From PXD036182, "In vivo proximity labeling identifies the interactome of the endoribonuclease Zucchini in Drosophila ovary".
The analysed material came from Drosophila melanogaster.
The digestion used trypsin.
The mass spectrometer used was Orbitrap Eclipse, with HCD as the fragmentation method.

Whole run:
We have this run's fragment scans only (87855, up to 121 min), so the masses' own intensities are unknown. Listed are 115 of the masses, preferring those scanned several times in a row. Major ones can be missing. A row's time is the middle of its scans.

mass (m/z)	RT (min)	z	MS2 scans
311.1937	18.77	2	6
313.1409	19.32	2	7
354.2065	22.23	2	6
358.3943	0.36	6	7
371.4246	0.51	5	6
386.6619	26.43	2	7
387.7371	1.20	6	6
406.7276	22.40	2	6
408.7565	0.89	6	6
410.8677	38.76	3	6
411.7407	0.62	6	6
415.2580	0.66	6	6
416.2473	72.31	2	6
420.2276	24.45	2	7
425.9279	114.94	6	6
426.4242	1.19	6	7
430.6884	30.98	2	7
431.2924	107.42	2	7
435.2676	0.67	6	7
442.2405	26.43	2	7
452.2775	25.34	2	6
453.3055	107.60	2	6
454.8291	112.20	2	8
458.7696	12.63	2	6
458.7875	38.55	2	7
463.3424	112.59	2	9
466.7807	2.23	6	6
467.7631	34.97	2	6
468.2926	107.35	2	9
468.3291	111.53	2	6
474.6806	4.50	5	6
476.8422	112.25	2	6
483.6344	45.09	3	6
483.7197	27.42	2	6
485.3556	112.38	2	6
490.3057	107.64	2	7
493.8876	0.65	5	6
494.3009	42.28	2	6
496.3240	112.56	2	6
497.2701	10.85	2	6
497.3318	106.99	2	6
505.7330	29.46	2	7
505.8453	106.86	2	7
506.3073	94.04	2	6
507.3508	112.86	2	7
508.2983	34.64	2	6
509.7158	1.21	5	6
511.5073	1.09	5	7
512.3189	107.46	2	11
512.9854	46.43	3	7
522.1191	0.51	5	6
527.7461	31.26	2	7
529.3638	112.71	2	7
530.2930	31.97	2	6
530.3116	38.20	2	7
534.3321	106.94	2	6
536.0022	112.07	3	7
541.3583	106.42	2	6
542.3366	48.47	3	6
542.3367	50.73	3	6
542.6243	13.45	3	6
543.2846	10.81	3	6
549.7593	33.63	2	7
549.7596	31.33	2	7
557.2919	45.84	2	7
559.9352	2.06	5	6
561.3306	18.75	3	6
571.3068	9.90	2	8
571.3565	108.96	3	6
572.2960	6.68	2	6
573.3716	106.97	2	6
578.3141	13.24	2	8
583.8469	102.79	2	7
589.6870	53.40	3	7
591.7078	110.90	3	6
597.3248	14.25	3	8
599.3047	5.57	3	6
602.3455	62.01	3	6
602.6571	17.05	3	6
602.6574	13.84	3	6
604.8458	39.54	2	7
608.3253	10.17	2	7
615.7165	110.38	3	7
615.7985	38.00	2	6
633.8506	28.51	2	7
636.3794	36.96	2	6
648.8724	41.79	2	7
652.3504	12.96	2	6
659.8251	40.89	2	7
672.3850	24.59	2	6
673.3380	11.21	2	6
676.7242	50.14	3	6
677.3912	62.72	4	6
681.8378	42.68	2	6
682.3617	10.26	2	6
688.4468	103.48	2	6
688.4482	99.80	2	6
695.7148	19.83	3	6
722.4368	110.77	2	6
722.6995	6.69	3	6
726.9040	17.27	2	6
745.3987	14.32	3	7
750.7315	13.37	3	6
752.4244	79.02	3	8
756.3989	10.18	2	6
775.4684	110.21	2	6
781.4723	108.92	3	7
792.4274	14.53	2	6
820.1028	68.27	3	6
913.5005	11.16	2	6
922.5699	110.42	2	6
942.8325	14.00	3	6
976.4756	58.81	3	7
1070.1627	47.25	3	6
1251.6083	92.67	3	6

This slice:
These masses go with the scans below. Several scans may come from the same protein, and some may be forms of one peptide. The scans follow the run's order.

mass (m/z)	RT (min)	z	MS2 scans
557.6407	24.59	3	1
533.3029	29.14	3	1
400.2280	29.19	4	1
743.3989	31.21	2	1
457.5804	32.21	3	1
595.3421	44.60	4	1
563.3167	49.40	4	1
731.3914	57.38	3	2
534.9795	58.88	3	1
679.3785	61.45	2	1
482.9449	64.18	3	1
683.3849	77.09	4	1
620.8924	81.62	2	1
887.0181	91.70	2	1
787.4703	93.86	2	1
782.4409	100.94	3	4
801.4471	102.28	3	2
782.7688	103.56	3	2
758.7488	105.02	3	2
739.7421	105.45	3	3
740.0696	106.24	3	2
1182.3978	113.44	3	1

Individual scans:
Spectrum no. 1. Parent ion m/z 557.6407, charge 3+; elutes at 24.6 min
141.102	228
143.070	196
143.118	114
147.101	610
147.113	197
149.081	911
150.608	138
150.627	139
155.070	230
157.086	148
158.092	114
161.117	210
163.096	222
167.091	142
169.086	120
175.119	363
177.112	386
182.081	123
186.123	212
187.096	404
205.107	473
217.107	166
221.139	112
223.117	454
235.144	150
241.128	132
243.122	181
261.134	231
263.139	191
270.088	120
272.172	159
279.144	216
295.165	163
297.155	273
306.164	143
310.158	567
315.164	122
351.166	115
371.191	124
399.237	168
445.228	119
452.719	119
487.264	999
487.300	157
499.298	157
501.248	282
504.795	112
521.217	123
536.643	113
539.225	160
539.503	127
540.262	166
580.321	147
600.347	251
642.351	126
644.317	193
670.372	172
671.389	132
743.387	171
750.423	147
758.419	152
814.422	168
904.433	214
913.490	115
Annotated peaks: 147.113 y1 | 644.317 y6 | 743.387 y7 | 814.422 y8 | 217.107 y4-NH3^2 | 758.419 b6 | 750.423 y8-CH4SO | 580.321 y6-CH4SO | 671.389 b5 | 913.490 y9 | 351.166 y3
Matches:
1. K[+57.0215]VLC[+57.0215]LSVAVGHVGM[+15.9949]K [very low]
2. [+57.0215]-KVLC[+57.0215]LSVAVGHVGM[+15.9949]K [very low]
Source protein: Large ribosomal subunit protein uL1 (RpL10Ab, Q9VTP4), if the peptide is right

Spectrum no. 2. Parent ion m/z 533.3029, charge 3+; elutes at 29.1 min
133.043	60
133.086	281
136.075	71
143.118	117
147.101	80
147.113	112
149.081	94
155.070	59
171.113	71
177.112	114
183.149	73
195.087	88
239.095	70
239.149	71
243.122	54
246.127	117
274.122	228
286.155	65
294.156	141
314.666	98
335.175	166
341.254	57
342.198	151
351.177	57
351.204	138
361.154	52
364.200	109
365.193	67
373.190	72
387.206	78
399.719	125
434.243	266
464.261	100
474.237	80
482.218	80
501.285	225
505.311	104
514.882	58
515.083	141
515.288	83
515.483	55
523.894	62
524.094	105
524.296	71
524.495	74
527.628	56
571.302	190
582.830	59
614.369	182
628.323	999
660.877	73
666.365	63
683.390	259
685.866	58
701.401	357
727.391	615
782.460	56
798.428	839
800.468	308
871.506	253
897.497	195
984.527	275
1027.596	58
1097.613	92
Annotated peaks: 628.323 y6 | 798.428 y8 | 727.391 y7 | 701.401 b6 | 800.468 b7 | 984.527 y10 | 434.243 y4 | 683.390 b6-H2O | 871.506 b8 | 274.122 internal LC[+57.0215] | 501.285 b4 | 897.497 y9 | 571.302 y5 | 614.369 b5 | 335.175 y3 | 342.198 b6-H2O^2 | 294.156 internal VGH | 351.204 b6^2 | 399.719 y8^2 | 246.127 internal LC[+57.0215]-CO | 143.118 internal VA-CO | 147.113 y1 | 364.200 y7^2 | 314.666 y6^2 | 1097.613 y11 | 195.087 internal GH | 474.237 internal LC[+57.0215]LS | 387.206 internal LC[+57.0215]L | 660.877 b13^2 | 373.190 internal VLC[+57.0215] | 171.113 internal VA | 365.193 internal AVGH | 286.155 y5^2 | 133.043 imm C(cam) | 582.830 b11^2 | 685.866 y13^2 | 1027.596 b10 | 341.254 b3 | 351.177 internal GHVG | 782.460 b7-H2O | 527.628 precursor-NH3^3 | 361.154 internal C[+57.0215]LS
Matches:
1. KVLC[+57.0215]LSVAVGHVGMK [high]
Source protein: Large ribosomal subunit protein uL1 (RpL10Ab, Q9VTP4)

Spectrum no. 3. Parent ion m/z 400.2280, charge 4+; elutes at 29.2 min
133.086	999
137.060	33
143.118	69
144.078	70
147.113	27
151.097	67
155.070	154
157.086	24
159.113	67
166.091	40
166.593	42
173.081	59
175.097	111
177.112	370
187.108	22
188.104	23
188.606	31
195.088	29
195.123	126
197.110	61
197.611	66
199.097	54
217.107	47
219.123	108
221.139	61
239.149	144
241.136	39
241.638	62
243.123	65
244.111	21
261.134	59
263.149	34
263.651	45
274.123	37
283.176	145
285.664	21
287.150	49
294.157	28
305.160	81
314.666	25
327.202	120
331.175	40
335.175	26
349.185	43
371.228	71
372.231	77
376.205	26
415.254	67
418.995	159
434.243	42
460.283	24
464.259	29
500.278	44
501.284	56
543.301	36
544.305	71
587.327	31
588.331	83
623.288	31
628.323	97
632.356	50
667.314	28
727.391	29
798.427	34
The same neutral mass as scan 2, at another charge and at about the same time. Shared peaks include that scan's b4, y1, y3, y4, y6, y6^2, y7 and y8.
Annotated peaks: 628.323 y6 | 501.284 b4 | 434.243 y4 | 798.427 y8 | 727.391 y7 | 147.113 y1 | 335.175 y3 | 314.666 y6^2
Matches:
1. KVLC[+57.0215]LSVAVGHVGMK [fairly high]
Source protein: Large ribosomal subunit protein uL1 (RpL10Ab, Q9VTP4)

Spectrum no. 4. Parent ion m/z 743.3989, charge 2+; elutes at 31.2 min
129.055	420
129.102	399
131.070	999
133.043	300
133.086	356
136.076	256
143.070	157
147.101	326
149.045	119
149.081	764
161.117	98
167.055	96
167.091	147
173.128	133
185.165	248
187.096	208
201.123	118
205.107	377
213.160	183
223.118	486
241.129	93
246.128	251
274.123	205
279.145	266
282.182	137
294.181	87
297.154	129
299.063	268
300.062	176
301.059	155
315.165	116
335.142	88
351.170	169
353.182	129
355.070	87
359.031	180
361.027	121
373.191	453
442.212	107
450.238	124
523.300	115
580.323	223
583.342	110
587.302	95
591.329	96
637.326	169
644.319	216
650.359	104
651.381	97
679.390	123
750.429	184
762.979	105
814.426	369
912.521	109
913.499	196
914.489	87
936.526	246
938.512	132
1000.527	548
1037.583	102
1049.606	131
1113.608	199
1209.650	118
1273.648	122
Annotated peaks: 1000.527 y10 | 373.191 b3 | 129.102 y1-H2O | 814.426 y8 | 133.043 imm C(cam) | 185.165 a2 | 936.526 y10-CH4SO | 580.323 y6-CH4SO | 644.319 y6 | 1113.608 y11 | 913.499 y9 | 750.429 y8-CH4SO | 213.160 b2 | 637.326 y12^2 | 351.170 y3 | 1049.606 y11-CH4SO | 450.238 y4 | 679.390 y7-CH4SO | 1273.648 y12 | 1209.650 y12-CH4SO | 523.300 y5-CH4SO | 587.302 y5
Matches:
1. VLC[+57.0215]LSVAVGHVGM[+15.9949]K [high]
Source protein: Large ribosomal subunit protein uL1 (RpL10Ab, Q9VTP4)

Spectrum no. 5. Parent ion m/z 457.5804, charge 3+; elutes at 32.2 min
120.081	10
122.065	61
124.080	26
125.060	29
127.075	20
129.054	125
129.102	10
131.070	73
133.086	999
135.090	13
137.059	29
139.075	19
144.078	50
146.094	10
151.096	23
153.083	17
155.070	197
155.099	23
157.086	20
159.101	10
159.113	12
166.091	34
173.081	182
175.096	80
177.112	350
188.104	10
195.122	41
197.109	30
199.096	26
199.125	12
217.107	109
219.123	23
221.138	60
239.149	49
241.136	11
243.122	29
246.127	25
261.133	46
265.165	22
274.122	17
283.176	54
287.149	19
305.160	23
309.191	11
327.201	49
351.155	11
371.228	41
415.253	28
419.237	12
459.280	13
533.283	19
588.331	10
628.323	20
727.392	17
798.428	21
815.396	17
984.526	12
Against scan 3, the neutral mass is about 227.16 Da lighter. Shared peaks include that scan's y6, y7 and y8. Shifted by that mass: that scan's b4 to 274.122 (b2 here).
Annotated peaks: 246.127 a2 | 798.428 y8 | 628.323 y6 | 274.122 b2 | 727.392 y7 | 984.526 y10 | 129.102 y1-H2O
Matches:
1. LC[+57.0215]LSVAVGHVGMK [medium]
Source protein: Large ribosomal subunit protein uL1 (RpL10Ab, Q9VTP4), if the peptide is right

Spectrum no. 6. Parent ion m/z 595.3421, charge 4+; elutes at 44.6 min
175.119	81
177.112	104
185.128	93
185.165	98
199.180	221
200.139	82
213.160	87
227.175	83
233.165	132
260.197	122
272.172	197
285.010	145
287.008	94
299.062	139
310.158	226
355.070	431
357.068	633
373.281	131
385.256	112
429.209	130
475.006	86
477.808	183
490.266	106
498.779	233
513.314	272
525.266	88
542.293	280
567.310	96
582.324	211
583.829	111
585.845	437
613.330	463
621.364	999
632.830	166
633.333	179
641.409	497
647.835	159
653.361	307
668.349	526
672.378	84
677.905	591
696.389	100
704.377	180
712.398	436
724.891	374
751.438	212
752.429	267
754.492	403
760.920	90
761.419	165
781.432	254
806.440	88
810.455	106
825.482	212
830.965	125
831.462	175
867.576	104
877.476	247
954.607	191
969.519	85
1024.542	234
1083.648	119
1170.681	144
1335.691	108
Annotated peaks: 621.364 y11^2 | 677.905 y12^2 | 641.409 y5 | 585.845 y10^2 | 754.492 y6 | 542.293 b15^3 | 513.314 y4 | 877.476 b8 | 1024.542 b9 | 751.438 y13^2 | 272.172 y2 | 954.607 y8 | 477.808 y8^2 | 1170.681 y10 | 1083.648 y9 | 385.256 y3 | 867.576 y7 | 806.440 b7 | 969.519 y17^2 | 175.119 y1
Matches:
1. KLAKSYDAFLASESLIKQIPR [high]
Source protein: Large ribosomal subunit protein uL1 (RpL10Ab, Q9VTP4)

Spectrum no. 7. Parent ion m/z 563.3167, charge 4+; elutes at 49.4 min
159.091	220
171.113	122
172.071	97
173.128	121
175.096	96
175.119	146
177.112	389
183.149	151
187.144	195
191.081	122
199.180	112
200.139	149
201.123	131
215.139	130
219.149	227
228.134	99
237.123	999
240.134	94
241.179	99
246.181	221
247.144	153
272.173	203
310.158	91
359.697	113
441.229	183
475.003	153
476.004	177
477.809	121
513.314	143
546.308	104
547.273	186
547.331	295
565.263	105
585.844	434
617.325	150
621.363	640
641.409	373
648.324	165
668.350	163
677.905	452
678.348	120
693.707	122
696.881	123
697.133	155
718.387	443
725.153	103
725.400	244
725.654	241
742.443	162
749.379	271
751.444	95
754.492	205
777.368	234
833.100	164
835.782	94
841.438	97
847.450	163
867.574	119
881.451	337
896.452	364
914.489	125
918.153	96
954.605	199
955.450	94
Relative to scan 6, this peptide measures about 128.10 Da lighter. Shared peaks include that scan's y6, y7, y8, y8^2, y10^2, y11^2, y12^2 and y13^2. Moved by the same mass: that scan's b7 to 678.348 (b6 here), b8 to 749.379 (b7 here), b9 to 896.452 (b8 here).
Annotated peaks: 621.363 y11^2 | 677.905 y12^2 | 585.844 y10^2 | 641.409 y5 | 896.452 b8 | 749.379 b7 | 754.492 y6 | 272.173 y2 | 954.605 y8 | 175.119 y1 | 513.314 y4 | 477.809 y8^2 | 678.348 b6 | 867.574 y7 | 751.444 y13^2
Matches:
1. LAKSYDAFLASESLIKQIPR [high]
Source protein: Large ribosomal subunit protein uL1 (RpL10Ab, Q9VTP4)

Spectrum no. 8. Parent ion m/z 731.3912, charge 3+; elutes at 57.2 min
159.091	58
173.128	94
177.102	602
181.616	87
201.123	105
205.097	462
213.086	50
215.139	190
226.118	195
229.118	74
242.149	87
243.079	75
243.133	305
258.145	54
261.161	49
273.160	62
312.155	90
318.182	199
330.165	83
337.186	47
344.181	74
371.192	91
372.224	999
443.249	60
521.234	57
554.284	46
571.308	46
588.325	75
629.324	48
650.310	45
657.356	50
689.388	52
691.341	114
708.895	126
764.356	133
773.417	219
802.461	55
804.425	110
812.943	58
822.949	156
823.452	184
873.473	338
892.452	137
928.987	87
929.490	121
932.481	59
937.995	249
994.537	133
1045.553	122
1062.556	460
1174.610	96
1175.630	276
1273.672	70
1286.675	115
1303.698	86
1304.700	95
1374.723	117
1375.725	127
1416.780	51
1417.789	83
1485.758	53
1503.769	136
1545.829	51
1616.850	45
Annotated peaks: 372.224 y3 | 177.102 a2 | 205.097 b2 | 1062.556 y9 | 873.473 y15^2 | 243.133 internal LE | 1175.630 y10 | 937.995 y16^2 | 773.417 y13^2 | 318.182 b3 | 226.118 internal PQ | 215.139 internal LE-CO | 823.452 y14^2 13C | 822.949 y14^2 | 892.452 y7 | 994.537 y17^2 | 764.356 y6 | 708.895 y12^2 | 929.490 y16-NH3^2 | 1286.675 y11-NH3 | 201.123 internal TV | 1304.700 y11 13C | 173.128 internal TV-CO | 371.192 internal ELQ | 312.155 internal ETV-H2O | 928.987 y16-H2O^2 | 242.149 internal LQ | 1303.698 y11 | 1417.789 y12 13C | 330.165 internal ETV | 588.325 y10^2 | 229.118 internal VE | 344.181 internal LET | 443.249 internal LETV | 521.234 internal KNYD | 258.145 y2-NH3 | 1416.780 y12 | 1545.829 y13 | 213.086 internal DP | 261.161 internal FL | 629.324 b6-H2O | 650.310 y5
Matches:
1. GFLETVELQIGLKNYDPQK [high]
Source protein: Large ribosomal subunit protein uL1 (RpL10Ab, Q9VTP4)

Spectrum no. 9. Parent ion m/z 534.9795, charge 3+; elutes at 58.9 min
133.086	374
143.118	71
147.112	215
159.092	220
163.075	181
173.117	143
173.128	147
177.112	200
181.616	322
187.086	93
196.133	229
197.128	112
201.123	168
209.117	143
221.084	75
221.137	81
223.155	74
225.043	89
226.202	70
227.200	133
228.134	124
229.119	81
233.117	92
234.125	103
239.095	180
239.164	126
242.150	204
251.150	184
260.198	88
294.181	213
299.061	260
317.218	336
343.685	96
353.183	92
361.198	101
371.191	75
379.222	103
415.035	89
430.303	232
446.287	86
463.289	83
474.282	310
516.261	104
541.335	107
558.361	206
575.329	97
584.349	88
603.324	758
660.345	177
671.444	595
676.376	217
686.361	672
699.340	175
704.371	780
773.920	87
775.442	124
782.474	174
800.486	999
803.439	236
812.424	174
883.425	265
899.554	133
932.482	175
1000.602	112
Annotated peaks: 800.486 y7 | 704.371 b6 | 603.324 b5 | 686.361 b6-H2O | 671.444 y6 | 317.218 y3 | 474.282 b4 | 803.439 b7 | 430.303 y4 | 676.376 a6 | 147.112 y1 | 558.361 y5 | 242.150 internal LQ | 932.482 b8 | 782.474 y7-H2O | 201.123 internal TV | 173.128 internal TV-CO | 899.554 y8 | 775.442 a7 | 1000.602 y9 | 541.335 y5-NH3 | 361.198 b3 | 575.329 a5 | 343.685 b6-H2O^2 | 353.183 internal ELQ-H2O | 260.198 y2 | 446.287 a4 | 229.119 internal VE | 371.191 internal ELQ
Matches:
1. RGFLETVELQIGLK [high]
Source protein: Large ribosomal subunit protein uL1 (RpL10Ab, Q9VTP4)

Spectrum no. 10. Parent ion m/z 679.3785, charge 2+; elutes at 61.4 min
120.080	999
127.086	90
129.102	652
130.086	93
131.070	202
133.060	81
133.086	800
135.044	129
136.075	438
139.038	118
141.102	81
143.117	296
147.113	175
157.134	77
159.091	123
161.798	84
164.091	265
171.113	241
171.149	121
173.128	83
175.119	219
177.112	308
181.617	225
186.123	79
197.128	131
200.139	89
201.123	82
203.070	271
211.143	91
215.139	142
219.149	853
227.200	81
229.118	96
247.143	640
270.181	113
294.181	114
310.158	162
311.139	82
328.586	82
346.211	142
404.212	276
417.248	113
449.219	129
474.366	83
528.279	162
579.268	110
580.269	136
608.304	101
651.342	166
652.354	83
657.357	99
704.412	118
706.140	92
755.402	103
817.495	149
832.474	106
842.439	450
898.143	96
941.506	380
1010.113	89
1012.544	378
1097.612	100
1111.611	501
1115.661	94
Annotated peaks: 120.080 imm F | 219.149 a2 | 129.102 y1-H2O | 247.143 b2 | 1111.611 y10 | 842.439 y7 | 941.506 y8 | 1012.544 y9 | 147.113 y1 | 528.279 y4 | 346.211 b3 | 294.181 y2 | 270.181 internal VVA | 417.248 b4 | 755.402 y6 | 130.086 y1-NH3
Matches:
1. FVVAVSNLSFFK [high]
Source protein: AT30094p (Dmel\CG31717, Q8T8T9)

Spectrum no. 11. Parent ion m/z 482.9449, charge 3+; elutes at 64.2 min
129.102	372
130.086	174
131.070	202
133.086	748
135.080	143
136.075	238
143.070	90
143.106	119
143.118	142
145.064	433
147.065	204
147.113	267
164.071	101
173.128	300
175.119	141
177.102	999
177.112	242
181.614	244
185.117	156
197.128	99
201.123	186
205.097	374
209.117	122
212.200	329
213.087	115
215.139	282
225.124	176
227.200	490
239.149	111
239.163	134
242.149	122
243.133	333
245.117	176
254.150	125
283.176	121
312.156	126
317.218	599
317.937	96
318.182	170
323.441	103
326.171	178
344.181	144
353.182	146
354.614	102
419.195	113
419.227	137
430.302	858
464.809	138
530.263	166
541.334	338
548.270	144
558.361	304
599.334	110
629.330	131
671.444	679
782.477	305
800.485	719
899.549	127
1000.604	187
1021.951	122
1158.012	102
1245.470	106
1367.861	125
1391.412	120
Against scan 9, this peptide measures about 156.10 Da lighter. The peaks in common include that scan's y1, y3, y4, y5, y6, y7, y8 and y9. Moved by the same mass: scan 9's b3 to 205.097 (b2 here), b4 to 318.182 (b3 here), b6 to 548.270 (b5 here).
Annotated peaks: 177.102 a2 | 430.302 y4 | 800.485 y7 | 671.444 y6 | 317.218 y3 | 205.097 b2 | 129.102 y1-H2O | 541.334 y5-NH3 | 243.133 internal LE | 782.477 y7-H2O | 558.361 y5 | 173.128 internal TV-CO | 215.139 internal LE-CO | 147.113 y1 | 1000.604 y9 | 201.123 internal TV | 326.171 internal LET-H2O | 225.124 internal LE-H2O | 130.086 y1-NH3 | 318.182 b3 | 530.263 b5-H2O | 344.181 internal LET | 548.270 b5 | 629.330 b6-H2O | 899.549 y8 | 242.149 internal LQ
Matches:
1. GFLETVELQIGLK [high]
Source protein: Large ribosomal subunit protein uL1 (RpL10Ab, Q9VTP4)

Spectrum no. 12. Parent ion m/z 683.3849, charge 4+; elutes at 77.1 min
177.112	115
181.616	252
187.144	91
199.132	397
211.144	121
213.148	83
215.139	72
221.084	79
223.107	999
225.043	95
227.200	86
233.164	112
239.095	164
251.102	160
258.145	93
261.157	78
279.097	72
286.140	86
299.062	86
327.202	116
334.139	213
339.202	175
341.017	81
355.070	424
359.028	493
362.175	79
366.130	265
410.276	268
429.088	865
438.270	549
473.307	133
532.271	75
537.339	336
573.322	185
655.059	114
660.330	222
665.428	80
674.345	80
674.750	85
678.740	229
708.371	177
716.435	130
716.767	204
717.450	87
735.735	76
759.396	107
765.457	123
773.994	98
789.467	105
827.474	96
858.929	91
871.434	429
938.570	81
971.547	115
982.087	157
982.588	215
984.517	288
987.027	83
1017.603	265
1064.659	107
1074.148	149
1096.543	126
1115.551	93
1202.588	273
Annotated peaks: 223.107 a2 | 1017.603 y19^2 | 366.130 b3 | 678.740 y19^3 | 982.588 y18^2 13C | 334.139 internal DAF | 716.767 y20^3 13C | 339.202 internal QIP | 251.102 b2 | 982.087 y18^2 | 1074.148 y20^2 | 716.435 y20^3 | 765.457 y21^3 | 655.059 y18^3 | 1064.659 y10 | 773.994 y14^2 | 827.474 y23^3 | 717.450 y13^2 | 938.570 y17^2 | 261.157 y2
Matches:
1. SYDAFLASESLIKQIPRLLGPGLNK [fairly high]
Source protein: Large ribosomal subunit protein uL1 (RpL10Ab, Q9VTP4)

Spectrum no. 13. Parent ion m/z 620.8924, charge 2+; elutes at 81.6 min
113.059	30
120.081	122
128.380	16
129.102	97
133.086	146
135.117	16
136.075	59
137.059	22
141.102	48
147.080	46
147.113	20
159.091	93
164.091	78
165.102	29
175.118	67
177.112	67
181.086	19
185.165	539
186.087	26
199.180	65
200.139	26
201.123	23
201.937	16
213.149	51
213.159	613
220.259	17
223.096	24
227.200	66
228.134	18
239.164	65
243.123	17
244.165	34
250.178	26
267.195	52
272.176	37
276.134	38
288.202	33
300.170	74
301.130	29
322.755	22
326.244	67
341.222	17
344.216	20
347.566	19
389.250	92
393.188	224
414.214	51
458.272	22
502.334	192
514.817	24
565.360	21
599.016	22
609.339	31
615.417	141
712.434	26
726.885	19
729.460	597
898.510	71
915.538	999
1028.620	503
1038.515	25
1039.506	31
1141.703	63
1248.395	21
Annotated peaks: 915.538 y7 | 213.159 b2 | 729.460 y6 | 185.165 a2 | 1028.620 y8 | 502.334 y4 | 615.417 y5 | 159.091 imm W | 389.250 y3 | 300.170 internal IW | 898.510 y7-NH3 | 175.118 y1 | 326.244 b3 | 1141.703 y9 | 414.214 internal IWN | 272.176 internal IW-CO | 288.202 y2 | 609.339 b5-NH3 | 301.130 internal WN | 200.139 internal NL-CO | 712.434 y6-NH3 | 514.817 y8^2 | 458.272 y7^2 | 228.134 internal NL
Matches:
1. VLIWNLLTLR [high]
Source protein: LD30416p (l(2)05287, Q95RG7)

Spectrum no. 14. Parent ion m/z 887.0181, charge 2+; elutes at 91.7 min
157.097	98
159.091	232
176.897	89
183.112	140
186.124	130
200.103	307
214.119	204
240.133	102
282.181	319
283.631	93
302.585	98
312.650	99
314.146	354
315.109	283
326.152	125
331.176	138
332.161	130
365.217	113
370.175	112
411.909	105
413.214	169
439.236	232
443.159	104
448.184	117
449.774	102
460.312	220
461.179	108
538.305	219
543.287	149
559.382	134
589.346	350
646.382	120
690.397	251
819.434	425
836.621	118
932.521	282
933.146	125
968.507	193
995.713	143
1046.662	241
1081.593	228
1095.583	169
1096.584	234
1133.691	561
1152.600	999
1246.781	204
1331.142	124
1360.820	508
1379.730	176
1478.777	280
Annotated peaks: 1133.691 y10 | 1360.820 y12 | 314.146 b3 | 200.103 b2 | 1046.662 y9 | 460.312 y4 | 1246.781 y11 | 413.214 b4 | 559.382 y5
Matches:
1. AQNVNLSINFLVSLLK [high]
Source protein: Large ribosomal subunit protein uL1 (RpL10Ab, Q9VTP4)

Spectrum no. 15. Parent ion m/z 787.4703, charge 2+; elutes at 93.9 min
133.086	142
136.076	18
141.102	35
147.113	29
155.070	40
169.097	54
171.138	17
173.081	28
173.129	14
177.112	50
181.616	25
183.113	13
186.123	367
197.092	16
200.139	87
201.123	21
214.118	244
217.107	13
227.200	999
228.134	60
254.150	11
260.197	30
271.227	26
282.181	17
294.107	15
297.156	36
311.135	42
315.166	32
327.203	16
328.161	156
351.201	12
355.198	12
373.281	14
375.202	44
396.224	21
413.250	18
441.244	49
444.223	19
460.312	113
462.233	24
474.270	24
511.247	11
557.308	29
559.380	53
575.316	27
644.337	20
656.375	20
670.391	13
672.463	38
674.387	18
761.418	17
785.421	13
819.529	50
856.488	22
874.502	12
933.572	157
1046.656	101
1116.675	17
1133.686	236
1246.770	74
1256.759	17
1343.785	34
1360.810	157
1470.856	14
Compared with scan 14, this peptide measures about 199.10 Da lighter. Recurring here: scan 14's y4, y5, y9, y10, y11 and y12. Moved by the same mass: scan 14's b4 to 214.118 (b2 here).
Annotated peaks: 186.123 a2 | 214.118 b2 | 1133.686 y10 | 933.572 y8 | 1360.810 y12 | 328.161 b3 | 460.312 y4 | 1046.656 y9 | 200.139 internal NL-CO | 1246.770 y11 | 228.134 internal NL | 559.380 y5 | 819.529 y7 | 441.244 b4 | 375.202 internal INF | 311.135 b3-NH3 | 672.463 y6 | 297.156 internal NLS-H2O | 1343.785 y12-NH3 | 315.166 internal NLS | 260.197 y2 | 147.113 y1 | 462.233 internal SINF | 474.270 internal NFLV | 201.123 internal LS | 413.250 a4 | 1116.675 y10-NH3 | 197.092 b2-NH3 | 327.203 internal VNL | 173.129 internal LS-CO | 373.281 y3 | 183.113 internal LS-H2O | 511.247 b5-NH3
Matches:
1. NVNLSINFLVSLLK [high]
Source protein: Large ribosomal subunit protein uL1 (RpL10Ab, Q9VTP4)

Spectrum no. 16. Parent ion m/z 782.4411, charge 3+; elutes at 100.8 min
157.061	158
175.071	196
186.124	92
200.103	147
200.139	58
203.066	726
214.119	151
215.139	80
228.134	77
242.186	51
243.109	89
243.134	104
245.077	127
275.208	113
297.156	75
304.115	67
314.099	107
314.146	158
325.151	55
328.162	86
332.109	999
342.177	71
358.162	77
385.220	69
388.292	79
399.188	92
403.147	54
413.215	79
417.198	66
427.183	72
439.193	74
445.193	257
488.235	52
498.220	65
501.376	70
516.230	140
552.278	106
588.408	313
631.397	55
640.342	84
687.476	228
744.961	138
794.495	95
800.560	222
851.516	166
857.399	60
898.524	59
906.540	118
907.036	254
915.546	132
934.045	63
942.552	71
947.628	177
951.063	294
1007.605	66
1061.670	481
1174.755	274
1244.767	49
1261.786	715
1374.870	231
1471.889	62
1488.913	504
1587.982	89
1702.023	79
Annotated peaks: 332.109 b3 | 203.066 b2 | 1261.786 y11 | 1488.913 y13 | 1061.670 y9 | 588.408 y5 | 951.063 y17^2 | 1174.755 y10 | 445.193 b4 | 907.036 y16-NH3^2 | 1374.870 y12 | 687.476 y6 | 800.560 y7 | 175.071 a2 | 947.628 y8 | 851.516 y15^2 | 314.146 internal AQN | 214.119 internal NV | 200.103 internal AQ | 516.230 b5 | 744.961 y13^2 | 915.546 y16^2 | 245.077 internal DE | 906.540 y16-H2O^2 | 275.208 y2 | 314.099 b3-H2O | 243.134 internal EL | 794.495 y14^2 | 186.124 internal NV-CO | 1587.982 y14 | 243.109 internal QN | 328.162 internal NVN | 215.139 internal EL-CO | 388.292 y3 | 413.215 internal AQNV | 1702.023 y15 | 228.134 internal NL | 358.162 internal DEL | 427.183 b4-H2O | 942.552 y17-NH3^2 | 342.177 internal QNV | 501.376 y4 | 304.115 a3 | 417.198 a4 | 1007.605 y18^2 | 498.220 b5-H2O | 1471.889 y13-NH3 | 857.399 b8 | 200.139 internal NL-CO | 631.397 y11^2 | 488.235 a5 | 242.186 internal LK | 1244.767 y11-NH3
Matches:
1. SDELAQNVNLSINFLVSLLKK [high]
Source protein: Large ribosomal subunit protein uL1 (RpL10Ab, Q9VTP4)

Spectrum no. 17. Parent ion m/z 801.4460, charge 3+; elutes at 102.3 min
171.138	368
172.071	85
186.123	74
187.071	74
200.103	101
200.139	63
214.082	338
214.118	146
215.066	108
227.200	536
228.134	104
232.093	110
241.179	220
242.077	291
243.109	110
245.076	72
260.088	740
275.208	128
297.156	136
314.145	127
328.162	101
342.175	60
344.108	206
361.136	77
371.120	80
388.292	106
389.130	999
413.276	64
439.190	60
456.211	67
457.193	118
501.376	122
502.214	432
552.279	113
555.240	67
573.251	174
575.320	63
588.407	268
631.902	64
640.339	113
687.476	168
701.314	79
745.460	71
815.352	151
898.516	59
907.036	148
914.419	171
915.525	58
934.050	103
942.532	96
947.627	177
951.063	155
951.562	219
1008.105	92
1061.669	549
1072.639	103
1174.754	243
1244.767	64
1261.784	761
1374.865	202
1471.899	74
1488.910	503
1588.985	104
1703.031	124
Relative to scan 16, the neutral mass is about 57.01 Da heavier. Recurring here: that scan's y6, y8, y9, y10, y11, y12, y13 and y17^2. Shifted by that mass: scan 16's b2 to 260.088, b3 to 389.130, b4 to 502.214, b5 to 573.251, b8 to 914.419.
Annotated peaks: 389.130 b3 | 1261.784 y11 | 260.088 b2 | 1061.669 y9 | 1488.910 y13 | 502.214 b4 | 242.077 b2-H2O | 588.407 y5 | 1174.754 y10 | 951.562 y17^2 13C | 1374.865 y12 | 947.627 y8 | 573.251 b5 | 914.419 b8 | 687.476 y6 | 951.063 y17^2 | 815.352 b7 | 907.036 y16-NH3^2 | 214.118 internal NV | 275.208 y2 | 314.145 internal AQN | 501.376 y4 | 232.093 a2 | 243.109 internal QN | 388.292 y3 | 228.134 internal NL | 328.162 internal NVN | 200.103 internal AQ | 371.120 b3-H2O | 701.314 b6 | 361.136 a3 | 186.123 internal NV-CO | 1471.899 y13-NH3 | 245.076 internal DE | 555.240 b5-H2O | 413.276 internal LVSL | 1244.767 y11-NH3 | 200.139 internal NL-CO | 342.175 internal QNV
Matches:
1. [+57.0215]-SDELAQNVNLSINFLVSLLKK [medium]
Source protein: Large ribosomal subunit protein uL1 (RpL10Ab, Q9VTP4), if the peptide is right

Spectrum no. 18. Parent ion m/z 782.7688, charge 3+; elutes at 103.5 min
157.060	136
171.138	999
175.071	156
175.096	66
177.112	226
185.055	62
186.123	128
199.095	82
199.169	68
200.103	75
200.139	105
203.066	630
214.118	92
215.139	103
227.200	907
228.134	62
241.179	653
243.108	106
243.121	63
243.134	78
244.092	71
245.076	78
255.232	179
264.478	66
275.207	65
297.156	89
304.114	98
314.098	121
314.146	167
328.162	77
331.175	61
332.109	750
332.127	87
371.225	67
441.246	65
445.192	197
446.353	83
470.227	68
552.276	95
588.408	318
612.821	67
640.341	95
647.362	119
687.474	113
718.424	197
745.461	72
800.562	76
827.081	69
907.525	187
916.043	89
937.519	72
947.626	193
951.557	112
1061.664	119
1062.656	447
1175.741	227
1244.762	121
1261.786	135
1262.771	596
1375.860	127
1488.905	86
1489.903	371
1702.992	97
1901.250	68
Compared with scan 16, the neutral mass is about 0.98 Da heavier. Recurring here: that scan's b2, b3, b4, y2, y5, y6, y7 and y8. Moved by the same mass: scan 16's y9 to 1062.656, y10 to 1175.741, y11 to 1262.771, y12 to 1375.860, y13 to 1489.903.
Annotated peaks: 332.109 b3 | 203.066 b2 | 1262.771 y11 | 1062.656 y9 | 1489.903 y13 | 588.408 y5 | 1175.741 y10 | 445.192 b4 | 947.626 y8 | 907.525 y16-NH3^2 | 314.146 internal AQN | 175.071 a2 | 186.123 internal NV-CO | 1375.860 y12 | 314.098 b3-H2O | 1244.762 y11-H2O | 687.474 y6 | 951.557 y17^2 | 243.108 internal QN | 200.139 internal NL-CO | 215.139 internal EL-CO | 304.114 a3 | 1702.992 y15 | 214.118 internal NV | 916.043 y16^2 | 245.076 internal DE | 243.134 internal EL | 328.162 internal NVN | 800.562 y7 | 200.103 internal AQ | 745.461 y13^2 | 275.207 y2 | 441.246 internal NVNL | 185.055 b2-H2O | 228.134 internal NL
Matches:
1. SDELAQNVNLSIN[+0.9840]FLVSLLKK [high]
Source protein: Large ribosomal subunit protein uL1 (RpL10Ab, Q9VTP4)

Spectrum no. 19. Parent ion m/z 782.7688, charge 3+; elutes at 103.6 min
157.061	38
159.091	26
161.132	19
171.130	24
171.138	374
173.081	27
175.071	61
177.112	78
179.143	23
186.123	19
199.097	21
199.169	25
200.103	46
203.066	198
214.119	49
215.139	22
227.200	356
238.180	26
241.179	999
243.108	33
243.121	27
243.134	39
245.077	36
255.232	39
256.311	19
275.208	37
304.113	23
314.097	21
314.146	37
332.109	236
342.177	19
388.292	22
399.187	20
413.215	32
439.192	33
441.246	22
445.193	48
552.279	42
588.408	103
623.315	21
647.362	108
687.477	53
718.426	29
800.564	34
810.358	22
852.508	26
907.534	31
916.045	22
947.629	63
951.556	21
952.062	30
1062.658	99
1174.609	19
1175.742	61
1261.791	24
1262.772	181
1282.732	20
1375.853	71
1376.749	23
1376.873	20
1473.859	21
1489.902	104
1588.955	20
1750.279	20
Same precursor as scan 18 and at about the same time. The peaks in common include scan 18's y8, y9, y10, y11, y12, y13, y16^2 and y17^2.
Annotated peaks: 332.109 b3 | 203.066 b2 | 1262.772 y11 | 1489.902 y13 | 588.408 y5 | 1062.658 y9 | 1375.853 y12 | 947.629 y8 | 175.071 a2 | 1175.742 y10 | 687.477 y6 | 445.193 b4 | 314.146 internal AQN | 275.208 y2 | 800.564 y7 | 413.215 internal AQNV | 907.534 y16-NH3^2 | 952.062 y17^2 13C | 304.113 a3 | 388.292 y3 | 441.246 internal NVNL | 916.045 y16^2 | 951.556 y17^2 | 314.097 b3-H2O | 1588.955 y14 | 342.177 internal QNV
Matches:
1. SDELAQNVNLSIN[+0.9840]FLVSLLKK [high]
Source protein: Large ribosomal subunit protein uL1 (RpL10Ab, Q9VTP4)

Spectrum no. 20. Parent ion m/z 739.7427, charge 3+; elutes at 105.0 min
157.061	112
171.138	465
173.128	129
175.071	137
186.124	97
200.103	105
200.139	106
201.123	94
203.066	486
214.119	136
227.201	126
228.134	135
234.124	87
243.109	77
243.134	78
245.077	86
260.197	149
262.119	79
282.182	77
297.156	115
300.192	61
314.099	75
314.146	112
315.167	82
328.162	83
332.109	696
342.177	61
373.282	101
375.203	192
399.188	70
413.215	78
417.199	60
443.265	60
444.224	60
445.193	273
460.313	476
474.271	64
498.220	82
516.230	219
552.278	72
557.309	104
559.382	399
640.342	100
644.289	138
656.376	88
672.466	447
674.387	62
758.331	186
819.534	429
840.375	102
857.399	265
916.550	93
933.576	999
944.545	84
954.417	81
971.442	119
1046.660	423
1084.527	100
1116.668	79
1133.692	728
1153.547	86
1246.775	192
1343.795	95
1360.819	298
Relative to scan 16, the neutral mass is about 128.10 Da lighter. The peaks in common include scan 16's b2, b3, b4, b5 and b8. Moved by the same mass: that scan's y3 to 260.197 (y2 here), y4 to 373.282 (y3 here), y5 to 460.313 (y4 here), y6 to 559.382 (y5 here), y7 to 672.466 (y6 here).
Annotated peaks: 933.576 y8 | 1133.692 y10 | 332.109 b3 | 203.066 b2 | 460.313 y4 | 672.466 y6 | 819.534 y7 | 1046.660 y9 | 559.382 y5 | 1360.819 y12 | 445.193 b4 | 857.399 b8 | 516.230 b5 | 375.203 internal INF | 1246.775 y11 | 758.331 b7 | 260.197 y2 | 644.289 b6 | 175.071 a2 | 214.119 internal NV | 228.134 internal NL | 173.128 internal LS-CO | 971.442 b9 | 297.156 internal NLS-H2O | 314.146 internal AQN | 200.139 internal NL-CO | 200.103 internal AQ | 840.375 b8-NH3 | 373.282 y3 | 1084.527 b10 | 186.124 internal NV-CO | 1343.795 y12-NH3 | 201.123 internal LS | 916.550 y8-NH3 | 234.124 internal NF-CO | 1153.547 b11-H2O | 245.077 internal DE | 328.162 internal NVN | 498.220 b5-H2O | 315.167 internal NLS | 954.417 b9-NH3 | 1116.668 y10-NH3 | 262.119 internal NF | 413.215 internal AQNV | 243.134 internal EL | 282.182 internal LVS-H2O | 243.109 internal QN | 314.099 b3-H2O | 474.271 internal NFLV | 342.177 internal QNV | 300.192 internal LVS | 417.199 a4
Matches:
1. SDELAQNVNLSINFLVSLLK [high]
Source protein: Large ribosomal subunit protein uL1 (RpL10Ab, Q9VTP4)

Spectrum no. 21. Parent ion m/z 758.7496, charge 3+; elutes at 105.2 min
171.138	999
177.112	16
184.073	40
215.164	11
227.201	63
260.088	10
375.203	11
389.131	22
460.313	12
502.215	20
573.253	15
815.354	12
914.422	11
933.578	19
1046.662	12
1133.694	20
Annotated peaks: 389.131 b3 | 1133.694 y10 | 502.215 b4 | 933.578 y8 | 573.253 b5 | 815.354 b7 | 460.313 y4 | 1046.662 y9 | 914.422 b8 | 260.088 b2
Matches:
1. [+57.0215]-SDELAQNVNLSINFLVSLLK [very low]
Source protein: Large ribosomal subunit protein uL1 (RpL10Ab, Q9VTP4), if the peptide is right

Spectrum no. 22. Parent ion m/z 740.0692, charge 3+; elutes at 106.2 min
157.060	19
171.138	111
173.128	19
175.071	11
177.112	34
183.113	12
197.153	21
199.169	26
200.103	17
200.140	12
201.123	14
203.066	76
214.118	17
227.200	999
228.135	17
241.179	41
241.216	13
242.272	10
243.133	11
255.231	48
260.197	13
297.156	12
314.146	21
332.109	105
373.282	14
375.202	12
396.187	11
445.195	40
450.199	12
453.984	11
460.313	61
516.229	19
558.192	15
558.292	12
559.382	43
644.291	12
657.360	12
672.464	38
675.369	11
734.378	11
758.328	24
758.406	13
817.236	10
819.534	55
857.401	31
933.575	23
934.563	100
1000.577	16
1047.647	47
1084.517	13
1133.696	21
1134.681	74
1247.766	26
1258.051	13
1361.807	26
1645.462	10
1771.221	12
Against scan 20, this peptide measures about 0.98 Da heavier. Shared peaks include that scan's b8, b10, y2, y3, y4, y5, y6 and y7. Shifted by that mass: scan 20's y8 to 934.563, y9 to 1047.647, y10 to 1134.681, y11 to 1247.766, y12 to 1361.807.
Annotated peaks: 332.109 b3 | 934.563 y8 | 203.066 b2 | 1134.681 y10 | 460.313 y4 | 819.534 y7 | 1047.647 y9 | 559.382 y5 | 445.195 b4 | 672.464 y6 | 857.401 b8 | 1361.807 y12 | 1247.766 y11 | 758.328 b7 | 314.146 internal AQN | 516.229 b5 | 373.282 y3 | 260.197 y2 | 1084.517 b10 | 644.291 b6 | 175.071 a2
Matches:
1. SDELAQNVNLSIN[+0.9840]FLVSLLK [high]
Source protein: Large ribosomal subunit protein uL1 (RpL10Ab, Q9VTP4)

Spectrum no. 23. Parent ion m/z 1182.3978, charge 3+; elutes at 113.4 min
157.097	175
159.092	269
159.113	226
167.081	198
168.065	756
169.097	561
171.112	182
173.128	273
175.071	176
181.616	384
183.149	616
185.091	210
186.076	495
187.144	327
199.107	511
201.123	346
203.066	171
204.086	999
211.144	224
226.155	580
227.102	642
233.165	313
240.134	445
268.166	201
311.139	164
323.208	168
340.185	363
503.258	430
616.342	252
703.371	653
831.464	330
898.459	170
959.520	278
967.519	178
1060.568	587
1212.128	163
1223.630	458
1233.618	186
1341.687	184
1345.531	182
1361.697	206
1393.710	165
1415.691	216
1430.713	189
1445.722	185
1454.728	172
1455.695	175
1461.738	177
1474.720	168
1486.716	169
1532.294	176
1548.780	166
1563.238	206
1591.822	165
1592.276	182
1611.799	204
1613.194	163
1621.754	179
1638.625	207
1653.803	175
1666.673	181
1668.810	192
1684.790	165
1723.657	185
Annotated peaks: none made
Matches: no reliable match

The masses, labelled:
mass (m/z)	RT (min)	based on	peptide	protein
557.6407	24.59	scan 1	K[+57.0215]VLC[+57.0215]LSVAVGHVGM[+15.9949]K (only a guess)	RpL10Ab, if the peptide is right
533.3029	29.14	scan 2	KVLC[+57.0215]LSVAVGHVGMK	RpL10Ab
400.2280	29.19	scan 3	KVLC[+57.0215]LSVAVGHVGMK	RpL10Ab
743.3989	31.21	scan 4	VLC[+57.0215]LSVAVGHVGM[+15.9949]K	RpL10Ab
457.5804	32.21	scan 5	LC[+57.0215]LSVAVGHVGMK (uncertain)	RpL10Ab, if the peptide is right
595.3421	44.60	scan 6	KLAKSYDAFLASESLIKQIPR	RpL10Ab
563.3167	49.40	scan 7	LAKSYDAFLASESLIKQIPR	RpL10Ab
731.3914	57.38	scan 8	GFLETVELQIGLKNYDPQK	RpL10Ab
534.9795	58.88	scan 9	RGFLETVELQIGLK	RpL10Ab
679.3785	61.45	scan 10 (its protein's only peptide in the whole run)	FVVAVSNLSFFK	AT30094p (Q8T8T9) (rests on one peptide)
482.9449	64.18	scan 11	GFLETVELQIGLK	RpL10Ab
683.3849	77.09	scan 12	SYDAFLASESLIKQIPRLLGPGLNK	RpL10Ab
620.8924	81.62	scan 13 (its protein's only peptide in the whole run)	VLIWNLLTLR	LD30416p (Q95RG7) (rests on one peptide)
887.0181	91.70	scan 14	AQNVNLSINFLVSLLK	RpL10Ab
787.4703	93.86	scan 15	NVNLSINFLVSLLK	RpL10Ab
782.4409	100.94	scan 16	SDELAQNVNLSINFLVSLLKK	RpL10Ab
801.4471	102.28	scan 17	[+57.0215]-SDELAQNVNLSINFLVSLLKK (uncertain)	RpL10Ab, if the peptide is right
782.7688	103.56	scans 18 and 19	SDELAQNVNLSIN[+0.9840]FLVSLLKK	RpL10Ab
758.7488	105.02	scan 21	[+57.0215]-SDELAQNVNLSINFLVSLLK (only a guess)	RpL10Ab, if the peptide is right
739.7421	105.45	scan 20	SDELAQNVNLSINFLVSLLK	RpL10Ab
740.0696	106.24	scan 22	SDELAQNVNLSIN[+0.9840]FLVSLLK	RpL10Ab
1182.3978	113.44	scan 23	unlabelled	-

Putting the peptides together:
- Scans 2, 3, 4, 6, 7, 8, 9, 11, 12, 14, 15, 16, 18, 19, 20 and 22: 12 peptides of Large ribosomal subunit protein uL1 (RpL10Ab, Q9VTP4). These scans cover residues 26-45, 102-130 and 161-196 of its 217 residues. Scans 1, 5, 17 and 21 may belong here too.